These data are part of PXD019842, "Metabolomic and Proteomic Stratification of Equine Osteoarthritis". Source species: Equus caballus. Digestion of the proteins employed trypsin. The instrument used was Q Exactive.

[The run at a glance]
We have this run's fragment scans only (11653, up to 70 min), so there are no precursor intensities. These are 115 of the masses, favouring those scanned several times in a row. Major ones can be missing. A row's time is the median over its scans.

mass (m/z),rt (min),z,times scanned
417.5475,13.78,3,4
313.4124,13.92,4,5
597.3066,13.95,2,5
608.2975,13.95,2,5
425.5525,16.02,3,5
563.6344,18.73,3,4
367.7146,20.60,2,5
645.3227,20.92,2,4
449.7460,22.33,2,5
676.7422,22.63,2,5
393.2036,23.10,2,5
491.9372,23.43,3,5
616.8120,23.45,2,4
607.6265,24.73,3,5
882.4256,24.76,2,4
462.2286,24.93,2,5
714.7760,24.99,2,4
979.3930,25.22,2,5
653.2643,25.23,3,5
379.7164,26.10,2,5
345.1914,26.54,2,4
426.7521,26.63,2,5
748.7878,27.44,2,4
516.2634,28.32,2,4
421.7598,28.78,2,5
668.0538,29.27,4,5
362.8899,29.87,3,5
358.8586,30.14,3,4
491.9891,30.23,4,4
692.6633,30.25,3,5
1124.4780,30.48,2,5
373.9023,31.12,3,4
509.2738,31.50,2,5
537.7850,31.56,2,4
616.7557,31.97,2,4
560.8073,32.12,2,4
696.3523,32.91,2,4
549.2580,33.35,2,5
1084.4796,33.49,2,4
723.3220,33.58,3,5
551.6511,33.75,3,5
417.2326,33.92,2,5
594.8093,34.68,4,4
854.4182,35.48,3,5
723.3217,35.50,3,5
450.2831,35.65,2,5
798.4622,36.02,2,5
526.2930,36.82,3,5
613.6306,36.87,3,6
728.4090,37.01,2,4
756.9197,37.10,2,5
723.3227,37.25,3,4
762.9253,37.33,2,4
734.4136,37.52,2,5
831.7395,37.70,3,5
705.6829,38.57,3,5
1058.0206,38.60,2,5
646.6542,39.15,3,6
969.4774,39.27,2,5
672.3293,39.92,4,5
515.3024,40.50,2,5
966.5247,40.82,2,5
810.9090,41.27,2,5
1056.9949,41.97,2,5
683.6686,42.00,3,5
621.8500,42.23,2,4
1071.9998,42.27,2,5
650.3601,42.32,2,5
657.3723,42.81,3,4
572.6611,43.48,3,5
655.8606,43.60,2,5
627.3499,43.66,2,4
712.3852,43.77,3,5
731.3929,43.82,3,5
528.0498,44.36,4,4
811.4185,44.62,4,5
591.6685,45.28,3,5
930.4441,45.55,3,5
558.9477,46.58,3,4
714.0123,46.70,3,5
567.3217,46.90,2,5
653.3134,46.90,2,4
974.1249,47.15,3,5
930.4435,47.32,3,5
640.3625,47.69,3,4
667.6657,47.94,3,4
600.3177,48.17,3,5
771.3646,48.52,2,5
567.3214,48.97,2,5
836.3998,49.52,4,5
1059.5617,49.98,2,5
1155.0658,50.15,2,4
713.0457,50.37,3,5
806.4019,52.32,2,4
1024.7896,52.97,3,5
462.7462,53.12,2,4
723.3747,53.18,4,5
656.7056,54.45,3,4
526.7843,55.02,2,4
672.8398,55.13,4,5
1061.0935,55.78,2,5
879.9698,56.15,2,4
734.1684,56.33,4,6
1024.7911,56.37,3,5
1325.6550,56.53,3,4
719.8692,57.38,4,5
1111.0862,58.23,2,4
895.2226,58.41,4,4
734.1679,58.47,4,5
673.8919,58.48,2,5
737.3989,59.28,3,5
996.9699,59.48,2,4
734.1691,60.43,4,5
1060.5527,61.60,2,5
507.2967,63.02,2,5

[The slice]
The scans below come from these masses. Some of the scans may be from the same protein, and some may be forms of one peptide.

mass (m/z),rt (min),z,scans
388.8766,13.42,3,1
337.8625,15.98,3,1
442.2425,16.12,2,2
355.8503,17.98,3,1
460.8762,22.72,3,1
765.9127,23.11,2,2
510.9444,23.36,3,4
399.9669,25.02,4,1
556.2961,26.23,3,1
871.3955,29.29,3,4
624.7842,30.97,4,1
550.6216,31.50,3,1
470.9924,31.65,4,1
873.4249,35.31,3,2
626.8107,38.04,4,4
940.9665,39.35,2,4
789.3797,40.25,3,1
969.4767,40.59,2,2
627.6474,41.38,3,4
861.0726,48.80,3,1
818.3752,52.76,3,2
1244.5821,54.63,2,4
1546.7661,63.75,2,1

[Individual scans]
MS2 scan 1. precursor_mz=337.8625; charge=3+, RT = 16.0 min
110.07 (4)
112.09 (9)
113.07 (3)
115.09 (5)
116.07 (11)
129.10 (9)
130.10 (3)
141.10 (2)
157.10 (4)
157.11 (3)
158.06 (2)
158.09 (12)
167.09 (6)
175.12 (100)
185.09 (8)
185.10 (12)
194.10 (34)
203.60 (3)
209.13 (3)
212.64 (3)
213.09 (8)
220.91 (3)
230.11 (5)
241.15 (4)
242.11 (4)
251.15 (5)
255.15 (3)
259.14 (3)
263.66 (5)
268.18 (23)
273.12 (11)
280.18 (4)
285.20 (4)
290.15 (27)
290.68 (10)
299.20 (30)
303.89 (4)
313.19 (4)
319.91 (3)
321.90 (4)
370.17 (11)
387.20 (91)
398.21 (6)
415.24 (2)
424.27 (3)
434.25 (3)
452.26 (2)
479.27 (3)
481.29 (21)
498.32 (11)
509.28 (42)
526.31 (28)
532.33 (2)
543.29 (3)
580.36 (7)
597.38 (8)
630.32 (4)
Candidates, best first:
#1 KRPSGVPDR (confidence 99%)
Source protein: a variant or close relative of Immmunoglobulin lambda light chain variable region (IGL, A0A0A1E981)
Peak assignments: 175.12: y1; 387.20: y3; 509.28: b5-NH3; 194.10: y3²⁺; 526.31: b5; 290.15: y2; 268.18: b2-NH3; 158.09: y1-NH3; 370.17: y3-NH3; 273.12: y2-NH3; 498.32: a5; 129.10: int. GV-CO; 112.09: imm R-NH3; 185.09: int. PS; 213.09: int. PD; 398.21: int. RPSG; 263.66: b5²⁺; 630.32: y6; 157.10: int. GV; 242.11: int. PSG; 285.20: b2; 255.15: b5-NH3²⁺; 157.11: y1-H2O; 543.29: y5; 452.26: b4-NH3

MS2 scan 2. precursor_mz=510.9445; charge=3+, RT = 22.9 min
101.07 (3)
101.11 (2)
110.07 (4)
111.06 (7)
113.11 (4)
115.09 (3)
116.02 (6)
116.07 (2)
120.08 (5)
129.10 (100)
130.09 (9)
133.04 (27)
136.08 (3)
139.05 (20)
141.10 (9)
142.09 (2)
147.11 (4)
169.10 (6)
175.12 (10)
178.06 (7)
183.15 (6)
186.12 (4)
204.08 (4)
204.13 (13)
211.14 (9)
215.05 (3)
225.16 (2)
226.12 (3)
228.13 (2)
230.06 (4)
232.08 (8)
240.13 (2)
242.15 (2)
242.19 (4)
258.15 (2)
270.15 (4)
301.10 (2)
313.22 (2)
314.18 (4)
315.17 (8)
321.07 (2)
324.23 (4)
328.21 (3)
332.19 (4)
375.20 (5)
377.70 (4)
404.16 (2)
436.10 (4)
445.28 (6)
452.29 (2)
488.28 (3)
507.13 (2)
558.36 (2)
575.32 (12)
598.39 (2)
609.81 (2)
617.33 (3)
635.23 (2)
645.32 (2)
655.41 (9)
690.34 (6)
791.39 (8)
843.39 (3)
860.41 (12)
Candidates, best first: not identified

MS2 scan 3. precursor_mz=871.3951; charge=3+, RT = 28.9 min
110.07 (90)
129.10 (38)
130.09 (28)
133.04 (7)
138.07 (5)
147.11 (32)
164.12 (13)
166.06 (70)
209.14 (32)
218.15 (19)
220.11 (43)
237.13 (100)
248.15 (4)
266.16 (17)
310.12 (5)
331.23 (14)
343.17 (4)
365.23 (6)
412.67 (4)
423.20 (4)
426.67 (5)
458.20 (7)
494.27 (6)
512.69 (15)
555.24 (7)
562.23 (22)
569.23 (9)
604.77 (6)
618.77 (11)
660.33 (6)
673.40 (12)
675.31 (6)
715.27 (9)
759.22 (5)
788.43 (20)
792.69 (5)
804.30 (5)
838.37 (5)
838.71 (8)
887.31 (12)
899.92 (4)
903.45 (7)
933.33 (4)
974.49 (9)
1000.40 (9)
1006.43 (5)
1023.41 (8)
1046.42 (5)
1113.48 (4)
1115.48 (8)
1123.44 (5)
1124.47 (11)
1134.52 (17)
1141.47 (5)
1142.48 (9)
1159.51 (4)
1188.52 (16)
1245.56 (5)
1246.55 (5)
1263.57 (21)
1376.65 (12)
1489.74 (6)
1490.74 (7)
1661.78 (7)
Candidates, best first:
#1 VHKEC[+57.0215]C[+57.0215]HGDLLEC[+57.0215]ADDRADLAK (confidence 99%)
Source protein: Albumin (ALB, P35747)
Peak assignments: 237.13: b2; 110.07: imm H; 129.10: y1-H2O; 209.14: a2; 147.11: y1; 130.09: y1-NH3; 562.23: b9²⁺; 1263.57: y11; 788.43: y7; 218.15: y2; 266.16: int. HK; 1134.52: y10; 1188.52: y20²⁺; 331.23: y3; 673.40: y6; 1376.65: y12; 1124.47: y19²⁺; 618.77: b10²⁺; 974.49: y9; 838.71: y21³⁺ isotope; 1115.48: y19-H2O²⁺; 1661.78: y15; 555.24: int. HKEC[+57.0215]; 1490.74: y13 isotope; 458.20: int. ADDR; 903.45: y8; 133.04: imm C(cam); 675.31: b11²⁺; 1489.74: y13; 494.27: b4; 365.23: b3; 1246.55: y11-H2O isotope; 1245.56: y11-H2O; 838.37: y21³⁺; 792.69: y20³⁺; 1141.47: b19²⁺; 310.12: int. HGD; 1123.44: b9; 423.20: int. HGDL; 343.17: int. DRA; 899.92: y16²⁺

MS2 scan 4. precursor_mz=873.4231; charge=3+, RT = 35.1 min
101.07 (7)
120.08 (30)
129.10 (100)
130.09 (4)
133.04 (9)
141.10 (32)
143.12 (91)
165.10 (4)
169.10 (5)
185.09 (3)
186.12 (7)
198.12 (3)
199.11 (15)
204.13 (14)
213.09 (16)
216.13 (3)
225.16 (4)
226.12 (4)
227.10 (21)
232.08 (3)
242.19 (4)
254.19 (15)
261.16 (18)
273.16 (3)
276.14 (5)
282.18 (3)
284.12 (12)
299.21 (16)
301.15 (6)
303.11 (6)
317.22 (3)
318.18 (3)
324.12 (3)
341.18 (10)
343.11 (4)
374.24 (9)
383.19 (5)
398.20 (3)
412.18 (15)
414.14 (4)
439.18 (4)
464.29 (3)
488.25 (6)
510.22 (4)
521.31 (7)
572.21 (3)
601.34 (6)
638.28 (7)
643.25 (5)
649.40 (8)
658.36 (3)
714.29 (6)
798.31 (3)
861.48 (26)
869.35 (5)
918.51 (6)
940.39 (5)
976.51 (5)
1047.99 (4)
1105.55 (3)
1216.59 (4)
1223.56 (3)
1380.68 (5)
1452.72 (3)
Candidates, best first:
#1 LKPEPDAQC[+57.0215]AAFQEDPDK[+114.0317]FLGK (confidence 30%)
Source protein: Albumin (ALB, P35747), if the peptide is right
Peak assignments: 129.10: y1-H2O; 120.08: imm F; 299.21: y3-H2O; 204.13: y2; 133.04: imm C(cam); 101.07: imm Q; 186.12: y2-H2O; 225.16: b2-NH3; 242.19: b2; 130.09: y1-NH3; 464.29: y4; 317.22: y3

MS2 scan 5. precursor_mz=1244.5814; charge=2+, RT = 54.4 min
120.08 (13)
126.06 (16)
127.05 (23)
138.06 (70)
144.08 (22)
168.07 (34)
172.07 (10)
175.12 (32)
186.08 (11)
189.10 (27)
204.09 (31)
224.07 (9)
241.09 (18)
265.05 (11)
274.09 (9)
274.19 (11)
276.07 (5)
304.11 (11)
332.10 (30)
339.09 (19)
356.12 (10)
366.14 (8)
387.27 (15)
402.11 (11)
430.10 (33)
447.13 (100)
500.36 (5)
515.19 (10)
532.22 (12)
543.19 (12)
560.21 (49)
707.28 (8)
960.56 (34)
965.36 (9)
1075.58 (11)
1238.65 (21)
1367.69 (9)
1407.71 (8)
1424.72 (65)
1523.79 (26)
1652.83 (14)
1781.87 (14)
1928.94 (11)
Candidates, best first:
#1 [+57.0215]-NC[+57.0215]DLFEEVGEYDFQNALIVR (confidence 85%)
Source protein: Albumin (ALB, P35747)
Peak assignments: 447.13: b3; 1424.72: y12; 560.21: b4; 960.56: y8; 430.10: b3-NH3; 175.12: y1; 332.10: b2; 1523.79: y13; 144.08: a1; 1238.65: y10; 387.27: y3; 1781.87: y15; 1652.83: y14; 120.08: imm F; 532.22: a4; 543.19: b4-NH3; 1075.58: y9; 1928.94: y16; 274.19: y2; 304.11: a2; 172.07: b1; 1367.69: y11; 965.36: b7; 707.28: b5; 500.36: y4; 276.07: int. C[+57.0215]D

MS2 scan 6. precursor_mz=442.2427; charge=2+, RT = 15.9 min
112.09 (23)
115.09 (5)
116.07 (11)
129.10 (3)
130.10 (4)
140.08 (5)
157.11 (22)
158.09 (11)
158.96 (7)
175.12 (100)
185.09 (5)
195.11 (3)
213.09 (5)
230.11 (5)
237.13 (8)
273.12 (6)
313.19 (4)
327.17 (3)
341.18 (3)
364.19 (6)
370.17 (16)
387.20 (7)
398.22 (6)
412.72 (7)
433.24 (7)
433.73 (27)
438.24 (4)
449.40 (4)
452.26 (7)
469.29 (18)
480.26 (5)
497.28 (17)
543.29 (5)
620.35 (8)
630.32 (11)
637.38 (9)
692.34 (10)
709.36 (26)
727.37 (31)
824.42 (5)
Relative to scan 1, the neutral mass is about 128.09 Da lighter. The peaks in common include scan 1's y1, y3, y5 and y6. Moved by the same mass: that scan's b5 to 398.22 (b4 here).
Candidates, best first:
#1 RPSGVPDR (confidence 99%)
Source protein: a variant or close relative of Immmunoglobulin lambda light chain variable region (IGL, A0A0A1E981)
Peak assignments: 175.12: y1; 727.37: y7; 433.73: prec-NH3²⁺; 709.36: b7; 112.09: imm R-NH3; 157.11: y1-H2O; 469.29: a5; 497.28: b5; 370.17: y3-NH3; 158.09: y1-NH3; 630.32: y6; 692.34: b7-NH3; 237.13: b2-NH3; 387.20: y3; 433.24: prec-H2O²⁺; 273.12: y2-NH3; 364.19: y7²⁺; 398.22: b4; 213.09: int. PD; 480.26: b5-NH3; 543.29: y5; 185.09: int. PS; 438.24: int. PSGVP; 341.18: int. PSGV

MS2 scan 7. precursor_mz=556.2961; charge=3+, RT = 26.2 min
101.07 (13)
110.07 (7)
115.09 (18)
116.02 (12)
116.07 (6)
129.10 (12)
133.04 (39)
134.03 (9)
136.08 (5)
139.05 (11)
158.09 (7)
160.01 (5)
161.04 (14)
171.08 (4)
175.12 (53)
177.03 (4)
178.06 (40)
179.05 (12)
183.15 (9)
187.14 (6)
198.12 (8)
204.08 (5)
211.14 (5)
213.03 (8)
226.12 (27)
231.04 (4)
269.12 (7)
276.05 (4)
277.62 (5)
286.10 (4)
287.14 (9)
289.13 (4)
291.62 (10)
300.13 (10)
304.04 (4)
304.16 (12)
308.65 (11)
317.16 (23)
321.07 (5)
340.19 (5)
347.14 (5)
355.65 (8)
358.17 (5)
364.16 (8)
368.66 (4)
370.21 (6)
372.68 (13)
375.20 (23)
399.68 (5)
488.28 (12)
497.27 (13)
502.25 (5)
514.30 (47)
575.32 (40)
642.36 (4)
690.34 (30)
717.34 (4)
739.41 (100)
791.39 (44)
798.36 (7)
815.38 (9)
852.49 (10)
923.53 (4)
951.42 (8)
Candidates, best first:
#1 C[+57.0215]KVNNQALPQPIER (confidence 99%)
Source protein: Immunoglobulin heavy constant mu (IGHM, A0A3Q2I9S7)
Peak assignments: 739.41: y6; 175.12: y1; 514.30: y4; 133.04: a1; 226.12: int. PQ; 101.07: imm Q; 497.27: y4-NH3; 372.68: b6²⁺; 304.16: y2; 308.65: b5²⁺; 852.49: y7; 300.13: b5-NH3²⁺; 287.14: y2-NH3; 815.38: b7; 183.15: int. LP-CO; 364.16: b6-NH3²⁺; 198.12: int. PQ-CO; 798.36: b7-NH3; 158.09: y1-NH3; 370.21: y6²⁺; 502.25: b4; 340.19: int. PIE; 399.68: b7-NH3²⁺; 211.14: int. LP; 289.13: b2; 642.36: y5; 923.53: y8
Probable second peptide in the scan: C[+57.0215]C[+57.0215]TDSLAER [z=2] - 321.07: b2; 375.20: y3; 488.28: y4; 575.32: y5; 690.34: y6; 791.39: y7; 951.42: y8

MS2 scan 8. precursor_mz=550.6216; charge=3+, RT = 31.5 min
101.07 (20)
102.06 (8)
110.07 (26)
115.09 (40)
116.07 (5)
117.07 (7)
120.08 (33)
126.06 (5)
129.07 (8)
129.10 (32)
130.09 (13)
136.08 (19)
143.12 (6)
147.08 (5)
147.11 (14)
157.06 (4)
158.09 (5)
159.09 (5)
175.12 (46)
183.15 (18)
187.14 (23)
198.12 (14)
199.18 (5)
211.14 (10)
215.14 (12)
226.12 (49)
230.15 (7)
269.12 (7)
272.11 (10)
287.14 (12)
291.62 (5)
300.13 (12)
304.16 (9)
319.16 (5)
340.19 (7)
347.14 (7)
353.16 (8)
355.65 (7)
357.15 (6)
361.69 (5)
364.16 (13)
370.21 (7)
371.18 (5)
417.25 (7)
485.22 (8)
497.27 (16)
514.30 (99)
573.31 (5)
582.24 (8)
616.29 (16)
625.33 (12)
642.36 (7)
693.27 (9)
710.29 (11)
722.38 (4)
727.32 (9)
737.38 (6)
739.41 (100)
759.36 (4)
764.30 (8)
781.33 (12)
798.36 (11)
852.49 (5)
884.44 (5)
Relative to scan 7, the neutral mass is about 17.02 Da lighter. The peaks in common include that scan's y1, y2, y4, y5, y6, y6²⁺ and y7. Shifted by that mass, divided by the ion's charge: that scan's b2 to 272.11, b4 to 485.22, b5²⁺ to 300.13, b6²⁺ to 364.16, b7 to 798.36.
Candidates, best first:
#1 C[+39.9949]KVNNQALPQPIER (confidence 75%)
Source protein: Immunoglobulin heavy constant mu (IGHM, A0A3Q2I9S7), if the peptide is right
Peak assignments: 739.41: y6; 514.30: y4; 226.12: int. PQ; 175.12: y1; 101.07: imm Q; 183.15: int. LP-CO; 497.27: y4-NH3; 198.12: int. PQ-CO; 364.16: b6²⁺; 300.13: b5²⁺; 781.33: b7-NH3; 625.33: y5-NH3; 287.14: y2-NH3; 710.29: b6-NH3; 798.36: b7; 272.11: b2; 211.14: int. LP; 304.16: y2; 727.32: b6; 582.24: b5-NH3; 353.16: b3-H2O; 485.22: b4; 102.06: imm E; 340.19: int. PIE; 417.25: y3; 355.65: b6-NH3²⁺; 642.36: y5; 370.21: y6²⁺; 357.15: int. NNQ; 371.18: b3; 158.09: y1-NH3; 361.69: y6-NH3²⁺; 291.62: b5-NH3²⁺; 852.49: y7; 722.38: y6-NH3

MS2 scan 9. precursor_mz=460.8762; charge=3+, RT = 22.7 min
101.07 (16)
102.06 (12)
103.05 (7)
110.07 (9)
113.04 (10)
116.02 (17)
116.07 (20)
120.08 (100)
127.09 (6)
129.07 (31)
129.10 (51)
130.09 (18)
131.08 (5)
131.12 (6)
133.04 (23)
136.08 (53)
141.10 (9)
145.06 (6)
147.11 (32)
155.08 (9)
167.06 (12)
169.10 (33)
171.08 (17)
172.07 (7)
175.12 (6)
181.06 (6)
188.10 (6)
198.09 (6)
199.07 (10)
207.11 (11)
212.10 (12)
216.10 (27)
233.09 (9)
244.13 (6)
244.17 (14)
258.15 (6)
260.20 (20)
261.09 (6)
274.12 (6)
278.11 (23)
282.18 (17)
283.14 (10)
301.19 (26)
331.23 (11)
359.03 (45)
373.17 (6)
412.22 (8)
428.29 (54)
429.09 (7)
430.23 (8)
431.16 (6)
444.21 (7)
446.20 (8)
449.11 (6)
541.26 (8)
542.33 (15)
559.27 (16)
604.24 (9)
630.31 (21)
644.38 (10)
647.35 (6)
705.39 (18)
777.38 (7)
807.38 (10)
Candidates, best first:
#1 DKEAC[+57.0215]FAEEGPK (confidence 99%)
Source protein: Albumin (ALB, P35747)
Peak assignments: 120.08: imm F; 129.10: y1-H2O; 147.11: y1; 301.19: y3; 133.04: imm C(cam); 630.31: y6; 130.09: y1-NH3; 559.27: y5; 244.17: y2; 102.06: imm E; 604.24: b5; 430.23: y4; 412.22: y4-H2O; 541.26: y5-H2O; 777.38: y7; 444.21: b4; 244.13: b2; 373.17: b3

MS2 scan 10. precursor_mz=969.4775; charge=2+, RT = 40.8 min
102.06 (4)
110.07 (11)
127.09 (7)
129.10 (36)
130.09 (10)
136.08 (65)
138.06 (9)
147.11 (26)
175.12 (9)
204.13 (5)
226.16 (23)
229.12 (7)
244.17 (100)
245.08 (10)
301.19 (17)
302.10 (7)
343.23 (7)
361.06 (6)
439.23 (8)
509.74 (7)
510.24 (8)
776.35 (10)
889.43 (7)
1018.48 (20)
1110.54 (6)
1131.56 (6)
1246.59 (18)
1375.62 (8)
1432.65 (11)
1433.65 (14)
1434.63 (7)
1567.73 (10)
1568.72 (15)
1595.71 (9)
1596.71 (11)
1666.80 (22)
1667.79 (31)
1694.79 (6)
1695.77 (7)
Candidates, best first:
#1 [+57.0215]-RPC[+57.0215]FSALELDEGYVPK (confidence 35%)
Source protein: Albumin (ALB, P35747), if the peptide is right
Peak assignments: 244.17: y2; 136.08: imm Y; 129.10: y1-H2O; 1667.79: a14 isotope; 147.11: y1; 226.16: y2-H2O; 1666.80: a14; 1018.48: b8; 1246.59: b10; 1568.72: a13 isotope; 1433.65: b12 isotope; 1432.65: b12; 1596.71: b13 isotope; 1567.73: a13; 245.08: int. DE; 776.35: b6; 130.09: y1-NH3; 1595.71: b13; 510.24: b8²⁺ isotope; 1375.62: b11; 302.10: int. DEG; 509.74: b8²⁺; 229.12: int. LD; 343.23: y3; 889.43: b7; 1131.56: b9; 1694.79: b14; 102.06: imm E

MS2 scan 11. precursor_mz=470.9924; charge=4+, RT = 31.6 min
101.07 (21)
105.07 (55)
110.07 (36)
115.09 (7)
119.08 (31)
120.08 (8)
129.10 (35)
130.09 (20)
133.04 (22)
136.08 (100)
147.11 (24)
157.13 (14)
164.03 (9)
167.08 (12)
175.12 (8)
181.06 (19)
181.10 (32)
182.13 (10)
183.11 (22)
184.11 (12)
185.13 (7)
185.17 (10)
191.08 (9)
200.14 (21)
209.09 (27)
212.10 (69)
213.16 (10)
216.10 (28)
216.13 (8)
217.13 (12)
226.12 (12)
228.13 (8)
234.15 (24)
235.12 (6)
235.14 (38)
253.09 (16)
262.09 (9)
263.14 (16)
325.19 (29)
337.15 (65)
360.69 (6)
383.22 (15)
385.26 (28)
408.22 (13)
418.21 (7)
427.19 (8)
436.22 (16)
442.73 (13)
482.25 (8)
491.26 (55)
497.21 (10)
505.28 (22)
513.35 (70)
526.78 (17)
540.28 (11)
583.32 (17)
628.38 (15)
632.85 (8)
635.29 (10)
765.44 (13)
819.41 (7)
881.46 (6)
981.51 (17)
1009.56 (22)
Candidates, best first:
#1 SQPNLATC[+57.0215]PFHDPLRK (confidence 99%)
Source protein: Cystatin C (CST3, A0A3Q2I5T2)
Peak assignments: 513.35: y4; 110.07: imm H; 129.10: y1-H2O; 325.19: int. PNL; 216.10: b2; 147.11: y1; 1009.56: y8; 505.28: y8²⁺; 133.04: imm C(cam); 200.14: y3-NH3²⁺; 101.07: imm Q; 130.09: y1-NH3; 383.22: y6²⁺; 628.38: y5; 765.44: y6; 540.28: b5; 497.21: int. PFHD; 120.08: imm F; 427.19: b4

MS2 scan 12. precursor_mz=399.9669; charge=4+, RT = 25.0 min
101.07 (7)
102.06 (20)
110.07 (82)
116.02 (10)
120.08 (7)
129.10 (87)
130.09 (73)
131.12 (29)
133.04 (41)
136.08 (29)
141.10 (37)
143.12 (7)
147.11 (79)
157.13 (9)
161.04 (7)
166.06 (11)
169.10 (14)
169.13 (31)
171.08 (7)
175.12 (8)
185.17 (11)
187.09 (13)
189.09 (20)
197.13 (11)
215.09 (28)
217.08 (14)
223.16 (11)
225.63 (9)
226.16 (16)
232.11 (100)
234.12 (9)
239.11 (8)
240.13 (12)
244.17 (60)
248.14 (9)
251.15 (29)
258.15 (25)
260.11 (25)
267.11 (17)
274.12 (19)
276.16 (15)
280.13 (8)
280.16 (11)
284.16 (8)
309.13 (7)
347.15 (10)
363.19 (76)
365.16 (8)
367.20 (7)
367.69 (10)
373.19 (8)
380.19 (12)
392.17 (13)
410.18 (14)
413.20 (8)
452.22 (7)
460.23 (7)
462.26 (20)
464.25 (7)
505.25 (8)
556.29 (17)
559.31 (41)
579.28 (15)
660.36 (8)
Candidates, best first:
#1 LC[+57.0215]VLH[+57.0215]EKTPVSEK (confidence 40%)
#2 LC[+57.0215]VLHEK[+57.0215]TPVSEK (confidence 20%)
#3 LC[+57.0215]VLHE[+57.0215]KTPVSEK (confidence 15%)
The doubt is over which residue is modified.
Source protein: Albumin (ALB, P35747), if the peptide is right
Peak assignments for the leading candidate: 129.10: y1-H2O; 110.07: imm H; 147.11: y1; 363.19: y3; 130.09: y1-NH3; 133.04: imm C(cam); 559.31: y5; 258.15: y2-H2O; 102.06: imm E; 462.26: y4; 274.12: b2; 556.29: y9²⁺; 276.16: y2; 280.16: y5²⁺; 373.19: b3; 660.36: y6; 284.16: int. PVS; 413.20: int. PVSE; 452.22: int. H[+57.0215]EK

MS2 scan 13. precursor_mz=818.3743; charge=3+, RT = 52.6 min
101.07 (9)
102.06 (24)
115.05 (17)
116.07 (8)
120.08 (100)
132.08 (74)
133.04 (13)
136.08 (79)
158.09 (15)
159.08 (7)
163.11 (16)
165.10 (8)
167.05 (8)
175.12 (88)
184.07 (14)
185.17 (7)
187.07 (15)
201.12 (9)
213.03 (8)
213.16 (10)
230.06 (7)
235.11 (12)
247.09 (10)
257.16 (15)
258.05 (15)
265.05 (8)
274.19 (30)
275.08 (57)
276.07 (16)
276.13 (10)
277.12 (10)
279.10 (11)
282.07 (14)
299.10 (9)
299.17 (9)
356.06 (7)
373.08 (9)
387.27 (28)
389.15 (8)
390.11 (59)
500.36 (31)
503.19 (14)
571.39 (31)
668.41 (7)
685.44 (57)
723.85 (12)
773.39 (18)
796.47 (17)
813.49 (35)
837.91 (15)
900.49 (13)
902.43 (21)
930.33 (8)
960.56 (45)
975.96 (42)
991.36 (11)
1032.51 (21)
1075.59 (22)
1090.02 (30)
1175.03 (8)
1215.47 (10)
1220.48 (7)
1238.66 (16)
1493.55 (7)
Compared with scan 5, the neutral mass is about 35.05 Da lighter. The peaks in common include scan 5's y1, y2, y3, y4, y8, y9 and y10. Shifted by that mass: scan 5's b7 to 930.33.
Candidates, best first:
#1 NC[+57.0215]DLFEEVGEYDFQNALIVR plus a sodium ion in place of a proton (+21.982 Da), site not determined (confidence 90%)
Source protein: Albumin (ALB, P35747)
Peak assignments: 120.08: imm F; 175.12: y1; 136.08: imm Y; 390.11: b3; 275.08: b2; 685.44: y6; 960.56: y8; 975.96: y16²⁺; 813.49: y7; 571.39: y5; 500.36: y4; 274.19: y2; 1090.02: y18²⁺; 387.27: y3; 102.06: imm E; 1075.59: y9; 902.43: y15²⁺; 1032.51: y17²⁺; 796.47: y7-NH3; 276.07: int. C[+57.0215]D; 1238.66: y10; 257.16: y2-NH3; 258.05: b2-NH3; 837.91: y14²⁺; 187.07: int. GE; 158.09: y1-NH3; 503.19: b4; 133.04: imm C(cam); 279.10: int. YD; 1215.47: b10; 247.09: a2; 277.12: int. FE; 276.13: int. FQ; 213.16: int. IV; 101.07: imm Q; 299.17: int. NAL; 373.08: b3-NH3; 389.15: int. C[+57.0215]DL; 930.33: b7; 1493.55: b12; 668.41: y6-NH3; 159.08: int. GE-CO; 185.17: int. IV-CO

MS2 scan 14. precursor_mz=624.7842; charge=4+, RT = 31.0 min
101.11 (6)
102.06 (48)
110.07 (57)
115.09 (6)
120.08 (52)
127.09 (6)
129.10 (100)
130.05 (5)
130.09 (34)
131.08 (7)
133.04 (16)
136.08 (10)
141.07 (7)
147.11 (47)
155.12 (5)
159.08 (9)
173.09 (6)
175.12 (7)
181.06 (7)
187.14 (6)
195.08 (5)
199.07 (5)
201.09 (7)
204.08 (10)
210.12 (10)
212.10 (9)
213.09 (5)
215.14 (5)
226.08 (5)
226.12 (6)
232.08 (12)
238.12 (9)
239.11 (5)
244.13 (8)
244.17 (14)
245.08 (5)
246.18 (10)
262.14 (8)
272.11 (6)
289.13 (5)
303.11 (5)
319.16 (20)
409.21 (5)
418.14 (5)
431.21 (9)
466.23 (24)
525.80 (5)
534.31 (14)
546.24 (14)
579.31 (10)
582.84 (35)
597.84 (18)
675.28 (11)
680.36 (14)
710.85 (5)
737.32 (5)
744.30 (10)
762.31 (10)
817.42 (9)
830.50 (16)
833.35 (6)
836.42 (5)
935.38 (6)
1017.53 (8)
Candidates, best first:
#1 KC[+57.0215]AADESAENC[+57.0215]DKSLHTLFGDK (confidence 99%)
Source protein: Albumin (ALB, P35747)
Peak assignments: 129.10: y1-H2O; 110.07: imm H; 120.08: imm F; 102.06: imm E; 147.11: y1; 130.09: y1-NH3; 466.23: y4; 319.16: y3; 133.04: imm C(cam); 680.36: y6; 546.24: b5; 232.08: int. C[+57.0215]A; 675.28: b6; 204.08: int. C[+57.0215]A-CO; 579.31: y5; 744.30: b7-H2O; 762.31: b7; 159.08: int. SA; 817.42: y7; 431.21: b4; 262.14: y2; 244.13: y2-H2O; 1017.53: y9; 131.08: int. SA-CO; 201.09: int. AE; 141.07: int. SA-H2O; 101.11: a1; 187.14: int. TL-CO; 833.35: b8; 173.09: int. AE-CO; 272.11: b2-NH3; 409.21: y7²⁺; 710.85: y12²⁺; 239.11: int. HT; 289.13: b2; 215.14: int. TL; 303.11: int. C[+57.0215]AA; 245.08: int. DE; 418.14: int. C[+57.0215]AAD

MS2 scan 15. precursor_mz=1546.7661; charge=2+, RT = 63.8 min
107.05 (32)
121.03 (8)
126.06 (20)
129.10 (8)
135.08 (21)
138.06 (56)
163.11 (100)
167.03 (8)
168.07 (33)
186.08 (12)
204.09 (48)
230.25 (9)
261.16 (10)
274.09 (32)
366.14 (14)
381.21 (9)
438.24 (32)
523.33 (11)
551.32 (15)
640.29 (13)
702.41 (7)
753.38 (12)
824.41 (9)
Candidates, best first:
#1 [-17.0265]-QLVGGISEADISEQGVQQALDFALSEYNK (confidence 90%)
Source protein: Cystatin C (CST3, A0A3Q2I5T2)
Peak assignments: 438.24: b5; 551.32: b6; 640.29: y5; 753.38: y6; 523.33: a6; 261.16: y2; 381.21: b4; 824.41: y7; 129.10: y1-H2O

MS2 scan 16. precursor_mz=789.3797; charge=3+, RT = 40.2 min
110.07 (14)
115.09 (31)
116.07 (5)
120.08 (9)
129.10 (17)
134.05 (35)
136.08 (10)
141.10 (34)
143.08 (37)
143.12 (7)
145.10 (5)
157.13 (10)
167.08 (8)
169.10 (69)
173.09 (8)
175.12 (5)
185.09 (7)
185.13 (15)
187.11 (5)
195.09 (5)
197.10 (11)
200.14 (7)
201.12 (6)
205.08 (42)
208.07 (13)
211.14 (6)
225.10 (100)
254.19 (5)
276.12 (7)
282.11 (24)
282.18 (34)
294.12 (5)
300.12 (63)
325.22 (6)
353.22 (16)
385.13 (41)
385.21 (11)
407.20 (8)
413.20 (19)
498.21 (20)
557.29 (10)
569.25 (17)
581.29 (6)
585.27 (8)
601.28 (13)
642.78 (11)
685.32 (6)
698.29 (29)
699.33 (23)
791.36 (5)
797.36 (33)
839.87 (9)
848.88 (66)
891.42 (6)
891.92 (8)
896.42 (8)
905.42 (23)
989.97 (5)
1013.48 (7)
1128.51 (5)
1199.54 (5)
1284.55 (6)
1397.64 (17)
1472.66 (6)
Candidates, best first:
#1 SHC[+57.0215]IAEVKEDDLPSDLPALAAD (confidence 99%)
Source protein: Albumin (ALB, P35747)
Peak assignments: 225.10: b2; 169.10: int. PA; 848.88: b15²⁺; 300.12: int. PSD; 205.08: y2; 385.13: b3; 143.08: int. AA; 134.05: y1; 141.10: int. PA-CO; 282.18: int. LPA; 797.36: b7; 115.09: int. AA-CO; 698.29: b6; 282.11: int. PSD-H2O; 699.33: b12²⁺; 905.42: b16²⁺; 498.21: b4; 413.20: int. DLPS; 569.25: b5; 1397.64: b12; 353.22: int. PALA; 185.13: int. IA; 110.07: imm H; 642.78: b11²⁺; 197.10: a2; 557.29: y6; 157.13: int. IA-CO; 839.87: b15-H2O²⁺; 896.42: b16-H2O²⁺; 585.27: b10²⁺; 167.08: int. PS-H2O; 185.09: int. PS; 276.12: y3; 581.29: int. PSDLPA; 211.14: int. LP; 1284.55: b11; 791.36: b14²⁺

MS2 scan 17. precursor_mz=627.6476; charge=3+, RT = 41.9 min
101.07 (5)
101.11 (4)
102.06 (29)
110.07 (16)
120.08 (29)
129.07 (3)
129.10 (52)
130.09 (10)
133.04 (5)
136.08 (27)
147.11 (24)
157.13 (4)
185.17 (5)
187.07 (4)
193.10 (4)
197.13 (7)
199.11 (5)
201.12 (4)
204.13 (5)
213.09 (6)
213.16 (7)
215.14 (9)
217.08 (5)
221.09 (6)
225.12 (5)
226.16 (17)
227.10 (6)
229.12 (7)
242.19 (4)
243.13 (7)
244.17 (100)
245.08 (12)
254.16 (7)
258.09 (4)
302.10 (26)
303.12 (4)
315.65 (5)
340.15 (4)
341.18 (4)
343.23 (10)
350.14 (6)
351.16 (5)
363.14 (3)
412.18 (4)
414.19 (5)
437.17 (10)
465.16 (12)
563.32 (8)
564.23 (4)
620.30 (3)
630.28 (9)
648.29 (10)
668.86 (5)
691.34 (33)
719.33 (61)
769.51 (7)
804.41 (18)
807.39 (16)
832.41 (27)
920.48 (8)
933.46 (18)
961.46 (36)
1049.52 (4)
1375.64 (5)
Candidates, best first:
#1 RPC[+57.0215]FSALELDEGYVPK (confidence 99%)
Source protein: Albumin (ALB, P35747)
Peak assignments: 244.17: y2; 719.33: b6; 129.10: y1-H2O; 961.46: b8; 691.34: a6; 102.06: imm E; 120.08: imm F; 832.41: b7; 136.08: imm Y; 302.10: int. DEG; 147.11: y1; 933.46: a8; 226.16: y2-H2O; 807.39: y7; 245.08: int. DE; 465.16: int. DEGY; 648.29: b5; 343.23: y3; 130.09: y1-NH3; 215.14: int. LE-CO; 630.28: b5-H2O; 563.32: y5; 920.48: y8; 254.16: b2; 197.13: int. VP; 243.13: int. LE; 229.12: int. LD; 221.09: int. GY; 350.14: int. EGY; 315.65: b5-H2O²⁺; 1375.64: b12; 225.12: int. LE-H2O; 351.16: b6-H2O²⁺; 414.19: b3; 217.08: int. DE-CO; 133.04: imm C(cam); 1049.52: y9; 201.12: int. LD-CO; 258.09: int. PC[+57.0215]; 193.10: int. GY-CO; 187.07: int. EG; 101.11: imm K; 620.30: a5

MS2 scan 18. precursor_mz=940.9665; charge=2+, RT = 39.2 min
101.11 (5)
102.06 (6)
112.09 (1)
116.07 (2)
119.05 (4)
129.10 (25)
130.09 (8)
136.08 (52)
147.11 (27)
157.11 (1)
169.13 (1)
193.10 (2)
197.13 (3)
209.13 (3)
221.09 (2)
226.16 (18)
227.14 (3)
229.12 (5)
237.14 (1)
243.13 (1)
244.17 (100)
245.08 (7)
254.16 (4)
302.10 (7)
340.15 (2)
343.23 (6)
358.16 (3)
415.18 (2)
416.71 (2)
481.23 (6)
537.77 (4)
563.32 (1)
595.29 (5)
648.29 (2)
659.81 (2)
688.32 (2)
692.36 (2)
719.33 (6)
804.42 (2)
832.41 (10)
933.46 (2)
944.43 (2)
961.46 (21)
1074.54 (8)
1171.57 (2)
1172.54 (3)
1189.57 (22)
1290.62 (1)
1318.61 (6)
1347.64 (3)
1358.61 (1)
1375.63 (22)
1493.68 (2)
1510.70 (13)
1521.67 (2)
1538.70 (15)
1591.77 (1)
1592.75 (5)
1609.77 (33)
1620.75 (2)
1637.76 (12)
Same neutral mass as scan 17, at another charge, but 3 min earlier. The peaks in common include that scan's b6, b7, b8, b12, y1, y2, y3 and y5.
Candidates, best first:
#1 RPC[+57.0215]FSALELDEGYVPK (confidence 99%)
Source protein: Albumin (ALB, P35747)
Peak assignments: 244.17: y2; 136.08: imm Y; 1609.77: y14-H2O; 147.11: y1; 129.10: y1-H2O; 1375.63: b12; 1189.57: b10; 961.46: b8; 226.16: y2-H2O; 1538.70: b13; 1510.70: a13; 1637.76: b14; 832.41: b7; 130.09: y1-NH3; 1074.54: b9; 302.10: int. DEG; 245.08: int. DE; 1318.61: b11; 719.33: b6; 102.06: imm E; 481.23: b8²⁺; 343.23: y3; 101.11: imm K; 595.29: b10²⁺; 229.12: int. LD; 537.77: b9²⁺; 254.16: b2; 1172.54: b10-NH3; 1347.64: a12; 358.16: int. ELD; 227.14: y2-NH3; 197.13: int. VP; 804.42: a7; 1521.67: b13-NH3; 944.43: b8-NH3; 659.81: b11²⁺; 193.10: int. GY-CO; 221.09: int. GY; 340.15: int. ELD-H2O; 648.29: b5; 1171.57: b10-H2O; 692.36: y6; 933.46: a8; 415.18: int. LDEG; 688.32: b12²⁺; 1620.75: b14-NH3; 237.14: b2-NH3; 169.13: int. VP-CO; 112.09: imm R-NH3; 1290.62: a11; 1358.61: b12-NH3; 563.32: y5; 243.13: int. LE

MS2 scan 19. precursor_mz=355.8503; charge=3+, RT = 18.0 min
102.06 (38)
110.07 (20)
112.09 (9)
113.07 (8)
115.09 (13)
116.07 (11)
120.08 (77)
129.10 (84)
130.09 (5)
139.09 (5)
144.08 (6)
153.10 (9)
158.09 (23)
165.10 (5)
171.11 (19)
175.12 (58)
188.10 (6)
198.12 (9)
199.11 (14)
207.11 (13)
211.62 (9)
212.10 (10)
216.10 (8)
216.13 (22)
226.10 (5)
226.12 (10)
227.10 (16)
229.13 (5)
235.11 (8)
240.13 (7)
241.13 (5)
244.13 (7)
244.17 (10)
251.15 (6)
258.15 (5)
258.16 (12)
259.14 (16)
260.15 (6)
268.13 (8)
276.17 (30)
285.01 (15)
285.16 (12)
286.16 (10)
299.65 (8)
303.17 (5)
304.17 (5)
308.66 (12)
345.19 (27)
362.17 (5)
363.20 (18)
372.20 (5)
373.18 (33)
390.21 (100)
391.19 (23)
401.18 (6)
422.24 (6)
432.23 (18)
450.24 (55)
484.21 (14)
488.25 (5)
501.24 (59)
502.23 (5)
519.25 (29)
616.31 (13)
Candidates, best first:
#1 SKFSPENTR (confidence 99%)
Source protein: Antithrombin-III (SERPINC1, A0A9L0S3J2)
Peak assignments: 390.21: y3; 120.08: imm F; 501.24: y4-H2O; 175.12: y1; 450.24: b4; 102.06: imm E; 373.18: y3-NH3; 276.17: y2; 519.25: y4; 345.19: b3-H2O; 158.09: y1-NH3; 216.13: b2; 432.23: b4-H2O; 363.20: b3; 227.10: int. PE; 259.14: y2-NH3; 199.11: b2-NH3; 616.31: y5; 207.11: int. FS-CO; 258.16: y2-H2O; 308.66: y5²⁺; 198.12: b2-H2O; 112.09: imm R-NH3; 216.10: int. NT; 235.11: int. FS; 299.65: y5-H2O²⁺; 188.10: int. NT-CO; 422.24: a4; 372.20: y3-H2O; 502.23: y4-NH3

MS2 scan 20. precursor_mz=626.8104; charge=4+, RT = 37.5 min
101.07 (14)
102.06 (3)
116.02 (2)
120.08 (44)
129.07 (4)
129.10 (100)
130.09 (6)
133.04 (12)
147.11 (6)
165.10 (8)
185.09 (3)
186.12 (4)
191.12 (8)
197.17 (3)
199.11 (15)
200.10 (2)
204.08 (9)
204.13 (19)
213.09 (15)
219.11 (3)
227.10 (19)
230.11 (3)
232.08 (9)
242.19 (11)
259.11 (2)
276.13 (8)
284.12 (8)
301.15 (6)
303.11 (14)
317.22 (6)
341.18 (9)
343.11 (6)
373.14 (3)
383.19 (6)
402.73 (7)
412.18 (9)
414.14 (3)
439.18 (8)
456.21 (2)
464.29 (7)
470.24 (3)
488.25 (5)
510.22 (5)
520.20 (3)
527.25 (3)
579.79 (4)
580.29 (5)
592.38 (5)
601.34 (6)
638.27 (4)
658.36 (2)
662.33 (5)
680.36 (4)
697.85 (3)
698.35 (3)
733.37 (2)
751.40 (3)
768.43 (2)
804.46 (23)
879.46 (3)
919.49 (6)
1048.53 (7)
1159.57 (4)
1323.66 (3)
Candidates, best first:
#1 LKPEPDAQC[+57.0215]AAFQEDPDKFLGK (confidence 99%)
Source protein: Albumin (ALB, P35747)
Peak assignments: 129.10: y1-H2O; 120.08: imm F; 804.46: y7; 204.13: y2; 101.07: imm Q; 303.11: int. C[+57.0215]AA; 133.04: imm C(cam); 242.19: b2; 341.18: int. PDK; 412.18: int. PDAQ; 284.12: int. PDA; 439.18: int. PEPD; 402.73: y7²⁺; 1048.53: y9; 464.29: y4; 601.34: int. PDKFL; 130.09: y1-NH3; 147.11: y1; 317.22: y3; 919.49: y8; 580.29: y10-NH3²⁺; 662.33: y11²⁺; 592.38: y5; 488.25: int. PDKF; 510.22: int. PEPDA; 680.36: b6; 638.27: int. PEPDAQ; 1159.57: y10-NH3; 579.79: y10-H2O²⁺; 186.12: y2-H2O; 698.35: y12²⁺ isotope; 697.85: y12²⁺; 751.40: b7; 373.14: int. QED; 1323.66: y11; 520.20: int. FQED; 879.46: b8; 102.06: imm E; 658.36: int. PDKFLG; 456.21: int. DPDK; 733.37: y13²⁺

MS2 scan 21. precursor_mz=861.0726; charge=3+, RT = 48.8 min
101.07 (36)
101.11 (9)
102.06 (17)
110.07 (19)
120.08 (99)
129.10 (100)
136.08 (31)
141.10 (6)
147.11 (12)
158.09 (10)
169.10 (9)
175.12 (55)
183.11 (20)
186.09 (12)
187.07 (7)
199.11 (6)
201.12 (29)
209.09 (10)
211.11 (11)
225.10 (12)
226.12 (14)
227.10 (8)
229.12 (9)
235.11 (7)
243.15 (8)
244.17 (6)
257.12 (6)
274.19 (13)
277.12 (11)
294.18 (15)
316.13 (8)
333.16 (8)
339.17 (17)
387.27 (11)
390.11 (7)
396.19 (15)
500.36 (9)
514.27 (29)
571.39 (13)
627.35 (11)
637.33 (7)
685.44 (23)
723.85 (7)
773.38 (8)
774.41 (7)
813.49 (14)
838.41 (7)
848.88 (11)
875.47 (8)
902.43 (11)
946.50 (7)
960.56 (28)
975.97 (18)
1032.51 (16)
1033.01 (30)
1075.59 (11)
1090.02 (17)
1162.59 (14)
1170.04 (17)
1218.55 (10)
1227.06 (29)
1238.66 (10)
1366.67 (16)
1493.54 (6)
Against scan 13, the neutral mass is about 128.09 Da heavier. Shared peaks include scan 13's y7, y8, y9, y10, y15²⁺, y16²⁺, y17²⁺ and y18²⁺.
Candidates, best first:
#1 KNC[+57.0215]DLFEEVGEYDFQNALIVR and a sodium ion in place of a proton (+21.982 Da), position not fixed by the fragments (confidence 90%)
Source protein: Albumin (ALB, P35747)
Peak assignments: 120.08: imm F; 175.12: y1; 101.07: imm Q; 136.08: imm Y; 1033.01: y17²⁺ isotope; 201.12: int. DL-CO; 1227.06: y20²⁺; 960.56: y8; 685.44: y6; 975.97: y16²⁺; 1170.04: y19²⁺; 102.06: imm E; 1090.02: y18²⁺; 1032.51: y17²⁺; 813.49: y7; 226.12: b2-NH3; 274.19: y2; 571.39: y5; 186.09: int. NA; 1075.59: y9; 277.12: int. FE; 902.43: y15²⁺; 387.27: y3; 158.09: y1-NH3; 1238.66: y10; 1218.55: y20-NH3²⁺; 101.11: a1; 229.12: int. DL; 500.36: y4; 243.15: b2; 773.38: y13²⁺; 723.85: y12²⁺; 390.11: int. NC[+57.0215]D

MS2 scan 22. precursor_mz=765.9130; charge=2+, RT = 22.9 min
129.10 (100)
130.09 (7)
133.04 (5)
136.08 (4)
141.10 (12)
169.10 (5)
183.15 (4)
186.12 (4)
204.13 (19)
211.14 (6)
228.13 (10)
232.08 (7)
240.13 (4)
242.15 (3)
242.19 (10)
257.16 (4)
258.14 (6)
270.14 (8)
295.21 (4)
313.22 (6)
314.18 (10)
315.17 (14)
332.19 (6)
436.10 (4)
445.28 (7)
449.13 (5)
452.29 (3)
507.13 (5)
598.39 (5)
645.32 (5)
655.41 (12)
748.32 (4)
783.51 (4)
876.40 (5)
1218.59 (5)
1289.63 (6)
Candidates, best first: no reliable match

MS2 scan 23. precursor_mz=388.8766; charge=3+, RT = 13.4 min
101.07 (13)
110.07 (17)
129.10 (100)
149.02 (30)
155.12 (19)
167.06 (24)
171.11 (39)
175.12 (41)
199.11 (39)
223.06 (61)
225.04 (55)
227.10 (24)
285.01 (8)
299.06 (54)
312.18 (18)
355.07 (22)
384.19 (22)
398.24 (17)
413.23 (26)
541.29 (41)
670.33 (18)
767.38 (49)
Candidates, best first:
#1 KAPTPEQTHR (confidence 99%)
Source protein: Serpin family F member 2 (SERPINF2, A0A9L0TER8)
Peak assignments: 767.38: y6; 541.29: y4; 175.12: y1; 413.23: y3; 384.19: y6²⁺; 670.33: y5; 312.18: y2; 398.24: b4; 110.07: imm H; 101.07: imm Q

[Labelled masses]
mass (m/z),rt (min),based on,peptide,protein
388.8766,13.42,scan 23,KAPTPEQTHR,SERPINF2
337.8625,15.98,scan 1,KRPSGVPDR,a variant or close relative of IGL
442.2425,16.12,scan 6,RPSGVPDR,a variant or close relative of IGL
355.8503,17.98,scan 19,SKFSPENTR,SERPINC1
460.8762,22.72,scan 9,DKEAC[+57.0215]FAEEGPK,ALB
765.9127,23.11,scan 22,unknown,-
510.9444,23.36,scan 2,unknown,-
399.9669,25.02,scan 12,LC[+57.0215]VLH[+57.0215]EKTPVSEK (only a guess),"ALB, if the peptide is right"
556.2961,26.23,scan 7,C[+57.0215]KVNNQALPQPIER,IGHM
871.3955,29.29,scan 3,VHKEC[+57.0215]C[+57.0215]HGDLLEC[+57.0215]ADDRADLAK,ALB
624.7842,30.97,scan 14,KC[+57.0215]AADESAENC[+57.0215]DKSLHTLFGDK,ALB
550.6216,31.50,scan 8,C[+39.9949]KVNNQALPQPIER (uncertain),"IGHM, if the peptide is right"
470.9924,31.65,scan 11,SQPNLATC[+57.0215]PFHDPLRK,CST3
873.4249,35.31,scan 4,LKPEPDAQC[+57.0215]AAFQEDPDK[+114.0317]FLGK (only a guess),"ALB, if the peptide is right"
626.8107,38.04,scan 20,LKPEPDAQC[+57.0215]AAFQEDPDKFLGK,ALB
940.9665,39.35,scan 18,RPC[+57.0215]FSALELDEGYVPK,ALB
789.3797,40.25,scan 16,SHC[+57.0215]IAEVKEDDLPSDLPALAAD,ALB
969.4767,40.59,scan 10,[+57.0215]-RPC[+57.0215]FSALELDEGYVPK (only a guess),"ALB, if the peptide is right"
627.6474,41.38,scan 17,RPC[+57.0215]FSALELDEGYVPK,ALB
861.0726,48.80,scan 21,KNC[+57.0215]DLFEEVGEYDFQNALIVR with a sodium ion in place of a proton (+21.982 Da); the site is not settled,ALB
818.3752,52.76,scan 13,"NC[+57.0215]DLFEEVGEYDFQNALIVR, carrying a sodium ion in place of a proton (+21.982 Da) at an undetermined site",ALB
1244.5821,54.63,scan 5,[+57.0215]-NC[+57.0215]DLFEEVGEYDFQNALIVR,ALB
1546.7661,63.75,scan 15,[-17.0265]-QLVGGISEADISEQGVQQALDFALSEYNK,CST3

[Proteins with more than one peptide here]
- Scans 1 and 6: 2 peptides of Immmunoglobulin lambda light chain variable region (IGL, A0A0A1E981) or of its close relatives.
- Scans 3, 5, 9, 13, 14, 16, 17, 18, 20 and 21: 8 peptides of Albumin (ALB, P35747). These scans cover residues 76-97, 139-160, 264-285, 310-331, 413-433, 508-523 and 586-597 of its 607 residues. Scans 4, 10 and 12 may belong here too.
- Scans 11 and 15: 2 peptides of Cystatin C (CST3, A0A3Q2I5T2). These scans cover residues 33-61 and 101-116 of its 142 residues.